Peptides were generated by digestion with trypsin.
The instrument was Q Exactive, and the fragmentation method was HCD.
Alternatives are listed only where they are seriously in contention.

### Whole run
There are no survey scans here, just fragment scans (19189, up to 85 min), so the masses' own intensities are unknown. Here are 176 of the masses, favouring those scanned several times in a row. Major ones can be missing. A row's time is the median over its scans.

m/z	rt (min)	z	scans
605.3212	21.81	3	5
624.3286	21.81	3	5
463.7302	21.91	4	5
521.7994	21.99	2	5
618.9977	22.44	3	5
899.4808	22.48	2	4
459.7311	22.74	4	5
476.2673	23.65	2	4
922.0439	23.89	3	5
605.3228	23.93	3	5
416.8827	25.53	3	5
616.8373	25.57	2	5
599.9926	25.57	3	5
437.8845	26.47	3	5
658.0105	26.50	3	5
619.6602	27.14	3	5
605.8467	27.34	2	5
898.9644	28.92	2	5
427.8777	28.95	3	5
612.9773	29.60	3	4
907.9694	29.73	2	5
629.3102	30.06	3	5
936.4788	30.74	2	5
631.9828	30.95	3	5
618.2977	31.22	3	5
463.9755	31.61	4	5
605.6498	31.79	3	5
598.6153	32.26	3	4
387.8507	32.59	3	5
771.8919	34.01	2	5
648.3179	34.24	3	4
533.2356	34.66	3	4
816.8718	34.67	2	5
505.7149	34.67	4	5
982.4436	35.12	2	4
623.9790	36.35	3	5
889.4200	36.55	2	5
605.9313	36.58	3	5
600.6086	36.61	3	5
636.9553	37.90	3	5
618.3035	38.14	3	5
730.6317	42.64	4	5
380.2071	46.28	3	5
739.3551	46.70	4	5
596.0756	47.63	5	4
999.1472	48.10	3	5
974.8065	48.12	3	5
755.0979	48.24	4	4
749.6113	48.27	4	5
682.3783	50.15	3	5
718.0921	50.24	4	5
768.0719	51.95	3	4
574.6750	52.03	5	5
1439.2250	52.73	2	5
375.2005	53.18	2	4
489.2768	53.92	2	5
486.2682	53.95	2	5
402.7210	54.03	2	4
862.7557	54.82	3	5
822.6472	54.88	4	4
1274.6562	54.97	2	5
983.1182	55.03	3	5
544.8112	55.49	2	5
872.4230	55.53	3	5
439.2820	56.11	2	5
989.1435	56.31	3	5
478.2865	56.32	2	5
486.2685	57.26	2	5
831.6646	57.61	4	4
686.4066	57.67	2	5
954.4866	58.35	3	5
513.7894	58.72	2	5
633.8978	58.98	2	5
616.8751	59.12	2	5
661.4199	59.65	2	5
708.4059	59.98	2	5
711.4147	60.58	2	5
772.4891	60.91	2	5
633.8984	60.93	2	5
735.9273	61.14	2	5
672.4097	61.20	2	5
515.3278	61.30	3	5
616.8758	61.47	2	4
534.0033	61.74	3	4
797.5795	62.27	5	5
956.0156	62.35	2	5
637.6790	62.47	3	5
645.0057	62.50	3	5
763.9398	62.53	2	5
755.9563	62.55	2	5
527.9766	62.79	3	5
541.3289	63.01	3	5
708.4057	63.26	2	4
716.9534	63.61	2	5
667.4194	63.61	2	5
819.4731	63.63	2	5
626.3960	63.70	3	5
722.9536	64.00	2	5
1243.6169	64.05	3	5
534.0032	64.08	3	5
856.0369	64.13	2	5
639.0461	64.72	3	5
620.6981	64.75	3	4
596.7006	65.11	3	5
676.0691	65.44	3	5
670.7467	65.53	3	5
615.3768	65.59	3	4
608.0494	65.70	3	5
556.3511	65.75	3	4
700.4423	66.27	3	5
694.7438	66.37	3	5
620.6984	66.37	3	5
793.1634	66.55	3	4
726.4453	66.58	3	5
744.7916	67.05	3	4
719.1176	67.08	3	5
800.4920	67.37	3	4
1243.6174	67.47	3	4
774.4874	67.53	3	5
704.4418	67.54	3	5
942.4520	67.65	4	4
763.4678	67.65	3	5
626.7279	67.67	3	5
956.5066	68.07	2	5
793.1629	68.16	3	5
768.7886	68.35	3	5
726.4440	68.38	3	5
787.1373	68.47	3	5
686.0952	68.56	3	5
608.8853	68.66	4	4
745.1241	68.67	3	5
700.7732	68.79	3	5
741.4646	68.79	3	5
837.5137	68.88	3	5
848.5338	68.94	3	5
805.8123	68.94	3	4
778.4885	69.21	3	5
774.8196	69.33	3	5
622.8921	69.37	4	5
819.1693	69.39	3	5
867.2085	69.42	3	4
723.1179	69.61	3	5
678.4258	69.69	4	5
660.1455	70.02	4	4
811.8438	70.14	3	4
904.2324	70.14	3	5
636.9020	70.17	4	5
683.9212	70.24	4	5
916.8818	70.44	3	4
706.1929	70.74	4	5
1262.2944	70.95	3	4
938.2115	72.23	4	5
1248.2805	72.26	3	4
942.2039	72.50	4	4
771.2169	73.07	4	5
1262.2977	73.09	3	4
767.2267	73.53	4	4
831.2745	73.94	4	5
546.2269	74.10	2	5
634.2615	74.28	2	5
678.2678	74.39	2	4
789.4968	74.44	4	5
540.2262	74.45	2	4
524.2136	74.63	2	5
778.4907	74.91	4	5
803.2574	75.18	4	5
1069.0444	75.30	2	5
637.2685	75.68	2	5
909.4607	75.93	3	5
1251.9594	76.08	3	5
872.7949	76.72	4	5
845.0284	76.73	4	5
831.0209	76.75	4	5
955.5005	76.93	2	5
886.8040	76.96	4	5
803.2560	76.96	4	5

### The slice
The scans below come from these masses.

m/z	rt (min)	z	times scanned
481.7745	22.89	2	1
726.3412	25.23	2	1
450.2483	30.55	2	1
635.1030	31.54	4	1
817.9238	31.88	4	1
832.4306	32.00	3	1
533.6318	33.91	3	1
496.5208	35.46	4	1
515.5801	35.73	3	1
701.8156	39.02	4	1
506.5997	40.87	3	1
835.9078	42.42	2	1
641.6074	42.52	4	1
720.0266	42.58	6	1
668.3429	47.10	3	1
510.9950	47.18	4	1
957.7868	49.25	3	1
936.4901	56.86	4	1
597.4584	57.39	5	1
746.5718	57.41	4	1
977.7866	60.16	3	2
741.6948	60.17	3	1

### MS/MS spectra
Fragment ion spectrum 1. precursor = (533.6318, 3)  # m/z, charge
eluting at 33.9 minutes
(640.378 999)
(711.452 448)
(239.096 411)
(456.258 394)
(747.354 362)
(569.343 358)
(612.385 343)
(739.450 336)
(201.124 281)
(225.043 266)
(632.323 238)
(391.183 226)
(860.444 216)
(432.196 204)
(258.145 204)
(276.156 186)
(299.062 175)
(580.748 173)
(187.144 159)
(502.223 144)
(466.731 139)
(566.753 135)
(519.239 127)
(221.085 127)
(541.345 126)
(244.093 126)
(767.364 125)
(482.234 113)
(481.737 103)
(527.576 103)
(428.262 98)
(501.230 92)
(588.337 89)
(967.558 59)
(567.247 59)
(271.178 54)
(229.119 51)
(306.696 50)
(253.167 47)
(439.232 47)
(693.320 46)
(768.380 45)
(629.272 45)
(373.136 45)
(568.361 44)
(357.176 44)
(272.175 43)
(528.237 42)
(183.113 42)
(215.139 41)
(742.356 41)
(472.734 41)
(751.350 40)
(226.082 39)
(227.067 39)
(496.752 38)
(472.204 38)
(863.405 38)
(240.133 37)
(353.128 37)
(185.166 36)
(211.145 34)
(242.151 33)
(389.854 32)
Possible peptides:
1) LRGEIAVLDIQDEK | 99%
Peak identities: 201.124: internal LD-CO, 229.119: internal LD, 242.151: internal IQ, 244.093: internal QD, 253.167: b2-NH3, 258.145: y2-H2O, 276.156: y2, 357.176: internal DIQ, 373.136: internal QDE, 391.183: y3, 428.262: a4, 439.232: b4-NH3, 456.258: b4, 472.204: internal DIQD, 501.230: y4-H2O, 519.239: y4, 541.345: a5, 569.343: b5, 612.385: a6, 632.323: y5, 640.378: b6, 711.452: a7, 739.450: b7, 747.354: y6, 860.444: y7, 967.558: b9

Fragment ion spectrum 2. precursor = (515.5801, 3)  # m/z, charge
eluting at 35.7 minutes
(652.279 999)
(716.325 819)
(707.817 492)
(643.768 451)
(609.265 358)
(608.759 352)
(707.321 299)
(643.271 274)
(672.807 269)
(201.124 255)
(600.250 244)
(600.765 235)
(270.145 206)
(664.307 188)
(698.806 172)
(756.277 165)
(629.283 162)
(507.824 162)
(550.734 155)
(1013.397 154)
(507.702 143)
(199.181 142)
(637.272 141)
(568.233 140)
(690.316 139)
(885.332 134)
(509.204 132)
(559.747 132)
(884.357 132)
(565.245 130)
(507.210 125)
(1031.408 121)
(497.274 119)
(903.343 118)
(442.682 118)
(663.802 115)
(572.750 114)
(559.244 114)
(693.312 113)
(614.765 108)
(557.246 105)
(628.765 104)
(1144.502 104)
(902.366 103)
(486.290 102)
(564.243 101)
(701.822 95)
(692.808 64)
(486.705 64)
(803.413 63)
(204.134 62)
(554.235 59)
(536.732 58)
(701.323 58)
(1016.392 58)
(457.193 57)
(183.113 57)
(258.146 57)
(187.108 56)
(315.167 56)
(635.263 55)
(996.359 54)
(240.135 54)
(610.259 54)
Possible peptides:
1) ISSLLEEQFQQGK + a calcium ion in place of two protons (+37.947 Da) (site open) | 90%
Peak identities: 183.113: b2-H2O, 187.108: y2-NH3, 201.124: b2, 204.134: y2, 270.145: b3-H2O, 315.167: y3-NH3, 442.682: y7-H2O^2+, 572.750: y9^2+, 663.802: y11-H2O^2+, 672.807: y11^2+, 707.321: y12-H2O^2+, 707.817: y12-NH3^2+, 716.325: y12^2+, 884.357: y7-H2O, 885.332: y7-NH3, 902.366: y7, 1013.397: y8-H2O, 1031.408: y8, 1144.502: y9

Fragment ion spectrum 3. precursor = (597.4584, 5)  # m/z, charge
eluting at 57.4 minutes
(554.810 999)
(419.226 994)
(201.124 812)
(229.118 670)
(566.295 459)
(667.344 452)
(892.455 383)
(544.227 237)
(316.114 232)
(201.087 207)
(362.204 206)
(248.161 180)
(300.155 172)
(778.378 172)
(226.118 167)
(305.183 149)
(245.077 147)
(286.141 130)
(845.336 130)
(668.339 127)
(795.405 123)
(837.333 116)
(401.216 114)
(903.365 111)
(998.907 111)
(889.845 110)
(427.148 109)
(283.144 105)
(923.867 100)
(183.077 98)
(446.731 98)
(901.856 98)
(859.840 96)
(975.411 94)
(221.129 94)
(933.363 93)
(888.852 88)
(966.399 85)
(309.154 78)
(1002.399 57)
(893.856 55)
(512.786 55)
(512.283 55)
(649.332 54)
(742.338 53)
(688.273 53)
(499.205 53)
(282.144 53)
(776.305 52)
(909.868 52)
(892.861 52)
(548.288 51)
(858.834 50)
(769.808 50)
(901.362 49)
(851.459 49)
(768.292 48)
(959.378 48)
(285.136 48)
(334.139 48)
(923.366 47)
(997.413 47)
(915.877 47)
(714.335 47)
Possible peptides:
1) QPEDFGSYYC[+57.0215]QHFWSTPWTFGGGTK | 90%
Peak identities: 226.118: b2, 248.161: y2, 286.141: internal STP, 305.183: y3, 362.204: y4, 401.216: y5-H2O, 419.226: y5, 548.288: y6-H2O, 566.295: y6, 649.332: y7-H2O, 667.344: y7, 923.366: b14^2+, 923.867: b14^2+ isotope

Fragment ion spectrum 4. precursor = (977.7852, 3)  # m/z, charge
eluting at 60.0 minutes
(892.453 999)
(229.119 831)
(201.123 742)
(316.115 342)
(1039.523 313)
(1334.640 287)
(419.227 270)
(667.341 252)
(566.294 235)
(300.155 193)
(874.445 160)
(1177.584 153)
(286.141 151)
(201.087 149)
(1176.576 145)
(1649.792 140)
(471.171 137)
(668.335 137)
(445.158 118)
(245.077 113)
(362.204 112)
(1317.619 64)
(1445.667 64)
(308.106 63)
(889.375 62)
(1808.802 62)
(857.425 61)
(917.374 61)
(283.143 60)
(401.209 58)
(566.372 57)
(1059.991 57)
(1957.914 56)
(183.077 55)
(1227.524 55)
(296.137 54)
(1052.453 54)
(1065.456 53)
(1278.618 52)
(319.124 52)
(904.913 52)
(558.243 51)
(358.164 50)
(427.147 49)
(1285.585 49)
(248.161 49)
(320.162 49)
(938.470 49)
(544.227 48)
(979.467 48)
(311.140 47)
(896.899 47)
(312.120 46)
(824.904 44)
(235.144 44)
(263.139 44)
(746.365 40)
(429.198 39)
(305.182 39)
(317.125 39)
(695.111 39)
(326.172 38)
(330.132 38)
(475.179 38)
Possible peptides:
1) VEAEDLGVYYC[+57.0215]FQGSHFPYTFGGGTK at M+2 | 90%
Peak identities: 201.123: a2, 229.119: b2, 248.161: y2, 286.141: internal DLG, 300.155: b3, 305.182: y3, 312.120: internal EAE-H2O, 316.115: internal AED, 320.162: internal GVY, 330.132: internal EAE, 358.164: internal EDL, 362.204: y4, 419.227: y5, 429.198: b4, 445.158: internal EAED, 471.171: internal YC[+57.0215]F, 544.227: b5, 566.294: y6, 667.341: y7

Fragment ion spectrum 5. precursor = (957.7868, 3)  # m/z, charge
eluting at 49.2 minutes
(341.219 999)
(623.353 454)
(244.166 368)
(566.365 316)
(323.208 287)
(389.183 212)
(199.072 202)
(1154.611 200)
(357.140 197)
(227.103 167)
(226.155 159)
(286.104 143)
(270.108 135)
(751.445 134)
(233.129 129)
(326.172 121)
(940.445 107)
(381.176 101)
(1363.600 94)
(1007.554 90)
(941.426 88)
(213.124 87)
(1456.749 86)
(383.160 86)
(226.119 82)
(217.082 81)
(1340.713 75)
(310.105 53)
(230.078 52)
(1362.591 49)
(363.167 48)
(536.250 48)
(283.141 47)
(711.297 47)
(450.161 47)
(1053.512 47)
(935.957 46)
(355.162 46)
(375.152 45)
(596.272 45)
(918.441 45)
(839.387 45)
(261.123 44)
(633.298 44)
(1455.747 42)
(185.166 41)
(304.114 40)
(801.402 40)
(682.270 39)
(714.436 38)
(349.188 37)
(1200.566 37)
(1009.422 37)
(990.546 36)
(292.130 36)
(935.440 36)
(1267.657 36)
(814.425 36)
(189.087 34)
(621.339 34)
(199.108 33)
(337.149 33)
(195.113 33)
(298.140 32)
Possible peptides:
1) ASESVDNYGISFM[+15.9949]NWFQQKPGQPPK | 90%
Peak identities: 189.087: internal SE-CO, 195.113: internal PP, 199.072: internal SE-H2O, 217.082: internal SE, 226.119: internal QP, 226.155: y2-H2O, 230.078: internal DN, 244.166: y2, 270.108: b3-H2O, 283.141: internal PGQ, 286.104: internal SES-H2O, 304.114: internal SES, 323.208: y3-H2O, 341.219: y3, 357.140: b4-H2O, 375.152: b4, 450.161: internal DNYG, 623.353: y6, 751.445: y7, 801.402: y13^2+, 918.441: y15^2+, 990.546: y9-NH3, 1007.554: y9, 1340.713: y11

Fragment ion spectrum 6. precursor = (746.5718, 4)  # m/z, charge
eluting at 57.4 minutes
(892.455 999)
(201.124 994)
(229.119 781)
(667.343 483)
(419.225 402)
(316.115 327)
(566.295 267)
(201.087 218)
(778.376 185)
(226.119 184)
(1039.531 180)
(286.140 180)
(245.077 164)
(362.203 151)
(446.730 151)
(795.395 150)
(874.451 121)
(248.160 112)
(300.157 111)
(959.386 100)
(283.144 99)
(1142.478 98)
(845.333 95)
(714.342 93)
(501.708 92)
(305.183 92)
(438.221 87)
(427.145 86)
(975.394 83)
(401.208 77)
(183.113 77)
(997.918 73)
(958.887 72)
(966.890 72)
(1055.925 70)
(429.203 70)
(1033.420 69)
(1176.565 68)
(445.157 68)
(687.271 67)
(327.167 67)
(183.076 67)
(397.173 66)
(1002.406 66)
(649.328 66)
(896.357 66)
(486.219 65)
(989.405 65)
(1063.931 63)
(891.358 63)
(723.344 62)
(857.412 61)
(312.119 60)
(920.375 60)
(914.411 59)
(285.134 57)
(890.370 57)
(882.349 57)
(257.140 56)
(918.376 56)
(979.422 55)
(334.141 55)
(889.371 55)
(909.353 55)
The same neutral mass as scan 3, in a different charge state and at about the same time. Recurring here: scan 3's b2, y2, y3, y4, y5, y6 and y7.
Possible peptides:
1) QPEDFGSYYC[+57.0215]QHFWSTPWTFGGGTK | 90%
Peak identities: 226.119: b2, 248.160: y2, 286.140: internal STP, 305.183: y3, 327.167: a3, 362.203: y4, 419.225: y5, 566.295: y6, 649.328: y7-H2O, 667.343: y7, 966.890: b15^2+

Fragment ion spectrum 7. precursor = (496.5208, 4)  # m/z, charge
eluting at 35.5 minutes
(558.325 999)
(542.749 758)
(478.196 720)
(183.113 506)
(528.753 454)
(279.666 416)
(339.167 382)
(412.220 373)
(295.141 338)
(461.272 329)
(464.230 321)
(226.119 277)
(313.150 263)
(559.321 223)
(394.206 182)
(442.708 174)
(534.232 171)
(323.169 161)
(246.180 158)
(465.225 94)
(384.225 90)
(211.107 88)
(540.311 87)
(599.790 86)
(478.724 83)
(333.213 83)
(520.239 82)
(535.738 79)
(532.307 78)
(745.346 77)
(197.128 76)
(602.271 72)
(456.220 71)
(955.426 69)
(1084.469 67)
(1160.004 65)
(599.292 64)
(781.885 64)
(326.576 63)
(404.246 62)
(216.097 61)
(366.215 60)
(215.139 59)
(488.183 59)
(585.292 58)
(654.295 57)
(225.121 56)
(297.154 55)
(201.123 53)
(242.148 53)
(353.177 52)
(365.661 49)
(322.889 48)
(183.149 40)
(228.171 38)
Possible peptides:
1) PVQM[+15.9949]QQPGAELVKPGASVK at M+3 | 40%
2) PVQMQQP[+15.9949]GAELVKPGASVK at M+3 | 10%
3) PVQM[+15.9949]Q[+0.9840]QPGAELVKPGASVK at M+2 | 10%
4) PVQM[+15.9949]QQ[+0.9840]PGAELVKPGASVK at M+2 | 10%
Peak identities (first sequence): 197.128: b2, 216.097: internal GAS, 226.119: internal PGA, 228.171: y2-H2O, 246.180: y2, 279.666: y6^2+, 313.150: internal PGAS, 333.213: y3, 404.246: y4, 412.220: internal PGASV, 461.272: y5, 540.311: y6-H2O, 558.325: y6

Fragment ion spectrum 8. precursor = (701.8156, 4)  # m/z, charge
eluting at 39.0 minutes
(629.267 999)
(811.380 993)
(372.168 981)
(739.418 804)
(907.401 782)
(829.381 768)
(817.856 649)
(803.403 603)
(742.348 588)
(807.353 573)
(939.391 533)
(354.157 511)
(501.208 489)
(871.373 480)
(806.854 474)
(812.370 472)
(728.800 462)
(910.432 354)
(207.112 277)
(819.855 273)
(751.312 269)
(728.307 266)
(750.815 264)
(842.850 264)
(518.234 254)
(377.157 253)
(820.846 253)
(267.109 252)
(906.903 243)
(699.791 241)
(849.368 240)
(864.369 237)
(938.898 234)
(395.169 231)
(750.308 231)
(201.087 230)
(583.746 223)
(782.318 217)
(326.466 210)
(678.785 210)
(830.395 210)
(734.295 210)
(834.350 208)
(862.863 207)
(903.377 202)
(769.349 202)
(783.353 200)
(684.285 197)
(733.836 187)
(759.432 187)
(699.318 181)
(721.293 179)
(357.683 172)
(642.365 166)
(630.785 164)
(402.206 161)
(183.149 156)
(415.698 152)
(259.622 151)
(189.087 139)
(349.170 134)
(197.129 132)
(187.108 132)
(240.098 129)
Possible peptides:
1) AYHEQLSVAEITNAC[+57.0215]FEPANQM[+15.9949]VK, carrying a calcium ion in place of two protons (+37.947 Da) at an undetermined site | 40%
Peak identities: 207.112: a2, 354.157: b3-H2O, 372.168: b3, 377.157: internal HEQ-H2O, 395.169: internal HEQ, 402.206: y7^2+, 501.208: b4, 583.746: b10^2+, 629.267: b5, 742.348: b6, 783.353: b14^2+, 803.403: y7, 811.380: b7-H2O, 812.370: b7-NH3, 829.381: b7, 871.373: y15-CH4SO^2+, 903.377: y15^2+, 910.432: b8-H2O, 938.898: y16^2+

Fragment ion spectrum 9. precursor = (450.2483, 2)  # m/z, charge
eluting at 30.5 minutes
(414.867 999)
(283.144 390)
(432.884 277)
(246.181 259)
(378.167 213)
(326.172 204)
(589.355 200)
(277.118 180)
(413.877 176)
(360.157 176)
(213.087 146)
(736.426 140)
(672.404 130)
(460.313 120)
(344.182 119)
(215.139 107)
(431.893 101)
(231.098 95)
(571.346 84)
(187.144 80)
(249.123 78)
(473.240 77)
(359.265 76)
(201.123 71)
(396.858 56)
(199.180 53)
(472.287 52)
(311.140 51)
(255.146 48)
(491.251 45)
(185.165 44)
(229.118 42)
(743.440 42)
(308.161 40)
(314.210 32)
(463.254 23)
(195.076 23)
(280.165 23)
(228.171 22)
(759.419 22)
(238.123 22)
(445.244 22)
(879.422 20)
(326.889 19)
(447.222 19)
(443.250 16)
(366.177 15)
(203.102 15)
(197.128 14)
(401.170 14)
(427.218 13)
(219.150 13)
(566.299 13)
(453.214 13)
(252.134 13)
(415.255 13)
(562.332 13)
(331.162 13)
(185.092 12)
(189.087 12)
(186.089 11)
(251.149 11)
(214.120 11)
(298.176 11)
Possible peptides:
1) YFETLVK | 99%
Peak identities: 228.171: y2-H2O, 246.181: y2, 283.144: a2, 311.140: b2, 314.210: internal TLV, 326.172: internal ETL-H2O, 344.182: internal ETL, 359.265: y3, 360.157: internal FET-H2O, 378.167: internal FET, 443.250: internal ETLV, 460.313: y4, 491.251: internal FETL, 571.346: y5-H2O, 589.355: y5, 736.426: y6

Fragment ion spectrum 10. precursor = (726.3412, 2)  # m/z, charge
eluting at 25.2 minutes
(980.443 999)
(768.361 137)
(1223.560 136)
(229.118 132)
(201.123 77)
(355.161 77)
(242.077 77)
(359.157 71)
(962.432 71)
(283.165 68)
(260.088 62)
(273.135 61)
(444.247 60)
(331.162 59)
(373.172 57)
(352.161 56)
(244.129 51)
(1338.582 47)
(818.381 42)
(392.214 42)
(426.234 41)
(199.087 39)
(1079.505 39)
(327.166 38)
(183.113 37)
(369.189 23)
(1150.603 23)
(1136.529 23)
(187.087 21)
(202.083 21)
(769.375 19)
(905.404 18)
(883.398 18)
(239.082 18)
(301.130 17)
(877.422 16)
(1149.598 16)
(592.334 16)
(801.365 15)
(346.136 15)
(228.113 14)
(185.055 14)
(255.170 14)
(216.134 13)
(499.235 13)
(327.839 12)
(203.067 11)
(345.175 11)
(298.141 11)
Possible peptides:
1) LDSGVPDRFTGSGSG | 99%
Peak identities: 185.055: internal DS-H2O, 201.123: a2, 202.083: y3-H2O, 203.067: internal DS, 229.118: b2, 242.077: internal DSG-H2O, 244.129: internal SGV, 260.088: internal DSG, 298.141: b3-H2O, 345.175: a4, 346.136: y5-H2O, 355.161: b4-H2O, 359.157: internal DSGV, 369.189: internal PDR, 373.172: b4, 768.361: y8, 883.398: y9, 962.432: y10-H2O, 980.443: y10, 1079.505: y11, 1136.529: y12, 1223.560: y13, 1338.582: y14

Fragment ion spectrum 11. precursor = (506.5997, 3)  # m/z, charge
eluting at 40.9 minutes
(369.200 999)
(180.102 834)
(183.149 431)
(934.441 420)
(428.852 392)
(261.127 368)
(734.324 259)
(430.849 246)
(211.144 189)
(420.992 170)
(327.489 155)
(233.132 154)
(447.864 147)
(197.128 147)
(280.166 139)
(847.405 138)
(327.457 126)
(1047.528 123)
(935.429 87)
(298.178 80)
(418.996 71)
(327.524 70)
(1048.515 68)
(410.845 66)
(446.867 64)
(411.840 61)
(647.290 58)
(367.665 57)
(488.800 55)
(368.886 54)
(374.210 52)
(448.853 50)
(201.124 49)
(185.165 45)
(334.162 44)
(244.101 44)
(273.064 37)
Possible peptides:
1) LM[+15.9949]LPLSLSYDH[+57.0215]R | 75%
Peak identities: 183.149: internal LP-CO, 197.128: b2-CH4SO, 201.124: internal LS, 211.144: internal LP, 233.132: a2, 261.127: b2, 280.166: internal PLS-H2O, 298.178: internal PLS, 367.665: y5^2+, 369.200: y2, 374.210: b3, 647.290: y4, 734.324: y5, 847.405: y6, 934.441: y7, 1047.528: y8

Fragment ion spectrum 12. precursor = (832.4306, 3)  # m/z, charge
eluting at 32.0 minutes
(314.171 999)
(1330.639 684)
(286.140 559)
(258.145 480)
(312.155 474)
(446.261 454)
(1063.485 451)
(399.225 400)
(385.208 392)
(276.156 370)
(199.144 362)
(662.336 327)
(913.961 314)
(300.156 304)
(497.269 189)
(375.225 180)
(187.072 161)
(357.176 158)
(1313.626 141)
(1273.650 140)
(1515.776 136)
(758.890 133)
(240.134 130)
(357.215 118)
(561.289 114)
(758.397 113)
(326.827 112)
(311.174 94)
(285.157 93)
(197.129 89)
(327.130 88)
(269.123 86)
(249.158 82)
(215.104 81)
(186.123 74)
Possible peptides:
1) VVDALGNPVDGKGPLGNTETDAVEK | 99%
Peak identities: 186.123: internal GK, 187.072: internal DA, 197.129: internal PV, 199.144: b2, 215.104: internal VD, 258.145: y2-H2O, 269.123: internal GNP, 276.156: y2, 285.157: internal LGN, 286.140: internal VDA, 300.156: internal DAL, 311.174: internal NPV, 312.155: internal PVD, 314.171: b3, 357.176: internal DALG, 357.215: y3-H2O, 375.225: y3, 385.208: b4, 399.225: internal VDAL, 446.261: y4, 497.269: internal PVDGK, 561.289: y5, 662.336: y6, 913.961: y18^2+, 1063.485: y10, 1313.626: y13-NH3, 1330.639: y13, 1515.776: y15

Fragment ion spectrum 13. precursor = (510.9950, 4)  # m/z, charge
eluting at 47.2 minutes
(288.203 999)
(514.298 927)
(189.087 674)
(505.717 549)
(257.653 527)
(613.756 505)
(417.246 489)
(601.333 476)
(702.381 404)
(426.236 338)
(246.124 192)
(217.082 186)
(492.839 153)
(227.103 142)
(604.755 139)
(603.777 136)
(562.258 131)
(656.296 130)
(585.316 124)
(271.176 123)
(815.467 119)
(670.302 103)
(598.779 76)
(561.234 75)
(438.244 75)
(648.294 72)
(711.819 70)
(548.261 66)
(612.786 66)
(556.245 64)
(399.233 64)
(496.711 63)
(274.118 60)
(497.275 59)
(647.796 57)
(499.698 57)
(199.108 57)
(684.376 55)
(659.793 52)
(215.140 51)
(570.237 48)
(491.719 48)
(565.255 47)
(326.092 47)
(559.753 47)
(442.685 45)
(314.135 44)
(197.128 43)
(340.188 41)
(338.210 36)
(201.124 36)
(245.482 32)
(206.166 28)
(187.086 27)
Possible peptides:
1) SESWNLKDLDITSPELR, carrying a calcium ion in place of two protons (+37.947 Da) at an undetermined site | 90%
Peak identities: 189.087: a2, 197.128: internal IT-H2O, 199.108: internal PE-CO, 215.140: internal IT, 217.082: b2, 227.103: internal PE, 246.124: internal SW-CO, 257.653: y4^2+, 271.176: y2-NH3, 274.118: internal SW, 288.203: y2, 314.135: internal SPE, 340.188: internal PEL, 399.233: y3-H2O, 417.246: y3, 497.275: y4-NH3, 499.698: b8^2+, 514.298: y4, 556.245: b9^2+, 598.779: y10^2+, 601.333: y5, 604.755: b10-H2O^2+, 613.756: b10^2+, 670.302: b11^2+, 684.376: y6-H2O, 702.381: y6, 711.819: b12-H2O^2+, 815.467: y7

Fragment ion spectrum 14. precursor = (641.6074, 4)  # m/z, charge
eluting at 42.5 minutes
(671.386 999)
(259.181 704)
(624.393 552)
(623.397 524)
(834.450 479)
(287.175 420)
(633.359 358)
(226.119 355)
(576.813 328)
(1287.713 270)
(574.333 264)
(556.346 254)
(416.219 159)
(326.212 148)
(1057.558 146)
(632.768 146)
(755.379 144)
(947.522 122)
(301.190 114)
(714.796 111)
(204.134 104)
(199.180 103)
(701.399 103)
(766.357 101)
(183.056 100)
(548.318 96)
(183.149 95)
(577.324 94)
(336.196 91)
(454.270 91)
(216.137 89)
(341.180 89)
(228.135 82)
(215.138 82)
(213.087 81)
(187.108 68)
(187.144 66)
Possible peptides:
1) [+26.0157]-IFEANKPLLSHPDKIYPGQTLR | 35%
Peak identities: 187.144: internal TL-CO, 213.087: internal PD, 215.138: internal TL, 259.181: a2, 287.175: b2, 336.196: y6^2+, 341.180: internal PDK, 416.219: b3, 548.318: internal PLLSH, 574.333: y5, 577.324: b15^3+, 671.386: y6, 834.450: y7, 947.522: y8, 1287.713: y11

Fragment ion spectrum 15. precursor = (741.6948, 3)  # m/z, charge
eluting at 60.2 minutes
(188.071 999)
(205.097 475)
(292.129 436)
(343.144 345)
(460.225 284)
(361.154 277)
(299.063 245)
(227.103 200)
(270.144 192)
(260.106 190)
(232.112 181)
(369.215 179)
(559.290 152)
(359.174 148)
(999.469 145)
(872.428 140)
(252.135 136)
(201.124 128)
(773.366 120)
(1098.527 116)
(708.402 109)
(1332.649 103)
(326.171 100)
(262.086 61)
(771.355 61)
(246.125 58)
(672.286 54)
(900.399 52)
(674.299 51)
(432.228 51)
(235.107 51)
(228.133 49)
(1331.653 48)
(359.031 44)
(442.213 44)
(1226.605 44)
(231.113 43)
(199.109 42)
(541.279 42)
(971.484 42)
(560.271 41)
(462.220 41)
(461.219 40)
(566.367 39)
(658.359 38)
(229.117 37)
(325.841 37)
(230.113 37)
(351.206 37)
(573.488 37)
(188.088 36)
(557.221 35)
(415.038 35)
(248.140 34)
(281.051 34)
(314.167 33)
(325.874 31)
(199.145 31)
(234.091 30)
Possible peptides:
1) VTC[+57.0215]VVVDISKDDPEVQFSW | 90%
Peak identities: 201.124: b2, 205.097: y1, 292.129: y2, 326.171: internal PEV, 343.144: b3-H2O, 359.174: internal C[+57.0215]VV, 361.154: b3, 432.228: a4, 442.213: b4-H2O, 460.225: b4, 541.279: b5-H2O, 559.290: b5, 658.359: b6, 1331.653: b12

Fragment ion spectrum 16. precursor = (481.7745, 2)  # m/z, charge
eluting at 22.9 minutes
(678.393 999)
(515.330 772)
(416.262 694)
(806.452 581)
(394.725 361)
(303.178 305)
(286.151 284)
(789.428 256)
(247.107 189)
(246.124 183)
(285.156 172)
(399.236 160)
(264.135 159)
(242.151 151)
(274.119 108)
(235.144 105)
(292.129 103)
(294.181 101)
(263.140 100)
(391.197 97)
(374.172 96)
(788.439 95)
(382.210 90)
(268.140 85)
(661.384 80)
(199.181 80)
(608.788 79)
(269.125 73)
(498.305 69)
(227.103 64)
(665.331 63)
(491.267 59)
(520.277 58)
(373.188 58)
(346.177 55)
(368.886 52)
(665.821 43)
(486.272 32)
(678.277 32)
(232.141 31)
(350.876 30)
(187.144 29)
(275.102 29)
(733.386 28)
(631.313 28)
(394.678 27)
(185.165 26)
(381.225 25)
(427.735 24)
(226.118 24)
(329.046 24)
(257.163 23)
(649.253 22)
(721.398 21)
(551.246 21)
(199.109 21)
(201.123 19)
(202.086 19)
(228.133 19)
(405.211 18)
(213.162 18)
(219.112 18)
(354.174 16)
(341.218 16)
Possible peptides:
1) GVQYVLQR | 99%
Peak identities: 185.165: internal VL-CO, 213.162: internal VL, 228.133: internal VQ, 235.144: internal YV-CO, 242.151: internal LQ, 257.163: a3, 263.140: internal YV, 264.135: internal QY-CO, 285.156: b3, 286.151: y2-NH3, 292.129: internal QY, 303.178: y2, 341.218: internal VLQ, 391.197: internal VQY, 399.236: y3-NH3, 416.262: y3, 498.305: y4-NH3, 515.330: y4, 678.393: y5, 789.428: y6-NH3, 806.452: y6

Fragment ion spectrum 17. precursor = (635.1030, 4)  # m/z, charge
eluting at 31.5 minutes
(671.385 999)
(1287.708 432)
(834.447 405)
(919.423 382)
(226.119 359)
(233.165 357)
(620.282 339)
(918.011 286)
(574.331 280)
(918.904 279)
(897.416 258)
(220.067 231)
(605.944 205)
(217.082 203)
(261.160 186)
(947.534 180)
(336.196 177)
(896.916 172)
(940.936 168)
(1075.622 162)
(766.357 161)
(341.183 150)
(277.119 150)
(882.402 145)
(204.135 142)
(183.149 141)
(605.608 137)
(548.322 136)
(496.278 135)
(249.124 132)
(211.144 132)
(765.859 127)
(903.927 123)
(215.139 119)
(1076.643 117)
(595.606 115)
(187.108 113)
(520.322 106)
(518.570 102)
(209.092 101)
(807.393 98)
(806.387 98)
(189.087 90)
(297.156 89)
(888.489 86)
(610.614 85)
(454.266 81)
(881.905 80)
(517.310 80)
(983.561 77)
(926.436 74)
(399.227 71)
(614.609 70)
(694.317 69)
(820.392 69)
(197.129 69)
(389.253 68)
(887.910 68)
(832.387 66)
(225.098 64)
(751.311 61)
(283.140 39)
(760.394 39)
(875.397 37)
Possible peptides:
1) IFEANKPLLSHPDKIYPGQTLR | 90%
Peak identities: 233.165: a2, 261.160: b2, 283.140: internal PGQ, 336.196: y6^2+, 341.183: internal PDK, 389.253: y3, 454.266: internal PDKI, 517.310: y4, 548.322: internal PLLSH, 574.331: y5, 671.385: y6, 834.447: y7, 918.011: y16^2+, 947.534: y8, 1075.622: y9, 1287.708: y11

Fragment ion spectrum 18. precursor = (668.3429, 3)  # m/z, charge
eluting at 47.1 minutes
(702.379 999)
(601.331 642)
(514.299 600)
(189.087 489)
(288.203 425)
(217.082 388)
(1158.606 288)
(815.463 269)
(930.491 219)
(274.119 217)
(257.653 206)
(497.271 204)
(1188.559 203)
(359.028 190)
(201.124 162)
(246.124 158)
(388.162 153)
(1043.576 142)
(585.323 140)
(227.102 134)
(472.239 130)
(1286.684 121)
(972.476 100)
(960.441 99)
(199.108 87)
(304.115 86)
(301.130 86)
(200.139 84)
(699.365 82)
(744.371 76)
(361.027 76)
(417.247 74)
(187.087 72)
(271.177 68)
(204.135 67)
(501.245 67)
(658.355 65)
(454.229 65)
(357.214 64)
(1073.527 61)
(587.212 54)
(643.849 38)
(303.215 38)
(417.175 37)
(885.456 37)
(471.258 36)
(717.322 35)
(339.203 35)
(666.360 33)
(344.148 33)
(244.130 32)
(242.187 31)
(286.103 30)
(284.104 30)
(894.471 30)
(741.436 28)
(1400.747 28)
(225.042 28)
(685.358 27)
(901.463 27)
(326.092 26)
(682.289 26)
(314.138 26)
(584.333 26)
Relative to scan 13, the neutral mass is about 37.94 Da lighter. Recurring here: scan 13's b2, y2, y3, y4, y4^2+, y5, y6 and y7.
Possible peptides:
1) SESWNLKDLDITSPELR | 99%
Peak identities: 189.087: a2, 199.108: internal PE-CO, 217.082: b2, 227.102: internal PE, 242.187: internal LK, 244.130: internal KD, 246.124: internal SW-CO, 257.653: y4^2+, 271.177: y2-NH3, 274.119: internal SW, 286.103: b3-H2O, 288.203: y2, 301.130: internal WN, 304.115: b3, 344.148: internal DLD, 357.214: internal LKD, 388.162: internal SWN, 417.247: y3, 471.258: internal NLKD, 472.239: internal KDLD, 497.271: y4-NH3, 501.245: internal SWNL, 514.299: y4, 587.212: b5-NH3, 601.331: y5, 643.849: y11^2+, 685.358: y6-NH3, 702.379: y6, 717.322: b6, 815.463: y7, 885.456: y15-NH3^2+, 930.491: y8, 960.441: b8, 1043.576: y9, 1073.527: b9, 1158.606: y10, 1188.559: b10, 1286.684: y11

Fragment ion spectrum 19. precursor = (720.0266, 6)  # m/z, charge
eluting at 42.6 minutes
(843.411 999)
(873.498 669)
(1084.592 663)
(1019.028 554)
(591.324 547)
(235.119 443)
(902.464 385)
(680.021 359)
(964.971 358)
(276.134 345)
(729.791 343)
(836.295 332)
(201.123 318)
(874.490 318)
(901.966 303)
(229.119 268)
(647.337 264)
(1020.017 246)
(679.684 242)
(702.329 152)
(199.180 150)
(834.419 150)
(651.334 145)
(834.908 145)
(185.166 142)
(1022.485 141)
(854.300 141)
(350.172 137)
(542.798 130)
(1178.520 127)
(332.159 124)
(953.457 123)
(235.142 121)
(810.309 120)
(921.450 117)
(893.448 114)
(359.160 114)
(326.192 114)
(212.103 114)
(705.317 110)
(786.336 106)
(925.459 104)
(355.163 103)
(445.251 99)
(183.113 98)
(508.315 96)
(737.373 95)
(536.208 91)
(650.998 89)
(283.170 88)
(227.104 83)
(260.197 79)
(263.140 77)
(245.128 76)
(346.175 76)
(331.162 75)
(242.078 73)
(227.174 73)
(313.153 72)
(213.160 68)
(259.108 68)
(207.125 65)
Possible peptides:
1) FQM[+15.9949]SLPGHEDC[+57.0215]GTILIVYSIPHGIQGPEHPNPGKPFTAR at M+1 | 45%
2) FQMSLP[+15.9949]GHEDC[+57.0215]GTILIVYSIPHGIQGPEHPNPGKPFTAR at M+1 | 10%
Too few site-determining ions to place the modification firmly.
Peak identities (first sequence): 259.108: b2-NH3, 276.134: b2, 332.159: internal VYS-H2O, 346.175: internal PFT, 350.172: internal VYS, 536.208: internal PGHED, 542.798: y10^2+, 591.324: y5, 647.337: y18^3+, 679.684: y19^3+, 680.021: y19^3+ isotope, 702.329: b6-H2O, 729.791: b13-H2O^2+, 786.336: b14-H2O^2+, 873.498: y8, 893.448: y17-NH3^2+, 901.966: y17^2+, 902.464: y17^2+ isotope, 1019.028: y19^2+, 1084.592: y10

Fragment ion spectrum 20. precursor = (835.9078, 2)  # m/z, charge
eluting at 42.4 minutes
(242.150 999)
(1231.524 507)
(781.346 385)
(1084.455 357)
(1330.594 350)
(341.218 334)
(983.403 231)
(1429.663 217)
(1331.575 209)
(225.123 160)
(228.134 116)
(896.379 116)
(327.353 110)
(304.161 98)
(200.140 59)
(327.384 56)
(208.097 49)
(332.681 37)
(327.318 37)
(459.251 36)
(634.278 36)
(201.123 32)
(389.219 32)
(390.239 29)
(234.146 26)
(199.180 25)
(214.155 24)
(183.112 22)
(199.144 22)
Possible peptides:
1) LQVVFTSDFSNEER | 99%
Peak identities: 199.144: internal VV, 200.140: internal QV-CO, 214.155: a2, 225.123: b2-NH3, 228.134: internal QV, 242.150: b2, 304.161: y2, 341.218: b3, 634.278: y5, 781.346: y6, 896.379: y7, 983.403: y8, 1084.455: y9, 1231.524: y10, 1330.594: y11, 1429.663: y12

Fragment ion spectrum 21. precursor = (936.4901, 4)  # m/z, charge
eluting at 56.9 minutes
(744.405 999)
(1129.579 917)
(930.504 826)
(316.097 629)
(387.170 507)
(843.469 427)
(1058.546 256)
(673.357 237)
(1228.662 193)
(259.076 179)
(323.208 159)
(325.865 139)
Possible peptides:
1) [-17.0265]-QM[+15.9949]GVPVHINIEEIRKPELDGM[+15.9949]LVAQSVAQQLER | 90%
Peak identities: 259.076: b2, 316.097: b3, 673.357: y5, 744.405: y6, 843.469: y7, 930.504: y8, 1058.546: y9, 1129.579: y10, 1228.662: y11

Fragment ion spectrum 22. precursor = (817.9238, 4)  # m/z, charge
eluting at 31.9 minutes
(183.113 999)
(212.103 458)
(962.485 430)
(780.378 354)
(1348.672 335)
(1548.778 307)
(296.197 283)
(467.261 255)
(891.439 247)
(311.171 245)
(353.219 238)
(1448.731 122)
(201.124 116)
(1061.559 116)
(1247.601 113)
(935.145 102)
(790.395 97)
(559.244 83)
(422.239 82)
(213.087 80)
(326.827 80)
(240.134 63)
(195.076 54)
Possible peptides:
1) [+26.0157]-VGLGNPNVQTTVDGDKVTVTGEVATQEEKEK | 40%
Peak identities: 183.113: b2, 201.124: internal TV, 212.103: internal NP, 296.197: b3, 311.171: internal PNV, 353.219: b4, 467.261: b5, 790.395: y6, 891.439: y7, 962.485: y8, 1061.559: y9, 1247.601: y11, 1348.672: y12, 1548.778: y14

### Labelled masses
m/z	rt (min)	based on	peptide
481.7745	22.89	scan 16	GVQYVLQR
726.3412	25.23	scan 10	LDSGVPDRFTGSGSG
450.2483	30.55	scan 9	YFETLVK
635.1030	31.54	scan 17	IFEANKPLLSHPDKIYPGQTLR
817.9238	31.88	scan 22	[+26.0157]-VGLGNPNVQTTVDGDKVTVTGEVATQEEKEK (only a guess)
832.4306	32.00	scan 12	VVDALGNPVDGKGPLGNTETDAVEK
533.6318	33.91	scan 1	LRGEIAVLDIQDEK
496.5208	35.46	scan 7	PVQM[+15.9949]QQPGAELVKPGASVK at M+3 (only a guess)
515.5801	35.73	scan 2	ISSLLEEQFQQGK and a calcium ion in place of two protons (+37.947 Da), position not fixed by the fragments
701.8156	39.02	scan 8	AYHEQLSVAEITNAC[+57.0215]FEPANQM[+15.9949]VK with a calcium ion in place of two protons (+37.947 Da); the site is not settled (only a guess)
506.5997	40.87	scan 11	LM[+15.9949]LPLSLSYDH[+57.0215]R (uncertain)
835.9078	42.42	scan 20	LQVVFTSDFSNEER
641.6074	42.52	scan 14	[+26.0157]-IFEANKPLLSHPDKIYPGQTLR (only a guess)
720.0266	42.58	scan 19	FQM[+15.9949]SLPGHEDC[+57.0215]GTILIVYSIPHGIQGPEHPNPGKPFTAR at M+1 (only a guess)
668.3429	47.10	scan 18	SESWNLKDLDITSPELR
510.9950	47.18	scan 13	SESWNLKDLDITSPELR with a calcium ion in place of two protons (+37.947 Da); the site is not settled
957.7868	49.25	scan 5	ASESVDNYGISFM[+15.9949]NWFQQKPGQPPK
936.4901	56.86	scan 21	[-17.0265]-QM[+15.9949]GVPVHINIEEIRKPELDGM[+15.9949]LVAQSVAQQLER
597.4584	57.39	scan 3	QPEDFGSYYC[+57.0215]QHFWSTPWTFGGGTK
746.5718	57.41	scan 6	QPEDFGSYYC[+57.0215]QHFWSTPWTFGGGTK
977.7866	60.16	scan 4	VEAEDLGVYYC[+57.0215]FQGSHFPYTFGGGTK at M+2
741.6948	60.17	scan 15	VTC[+57.0215]VVVDISKDDPEVQFSW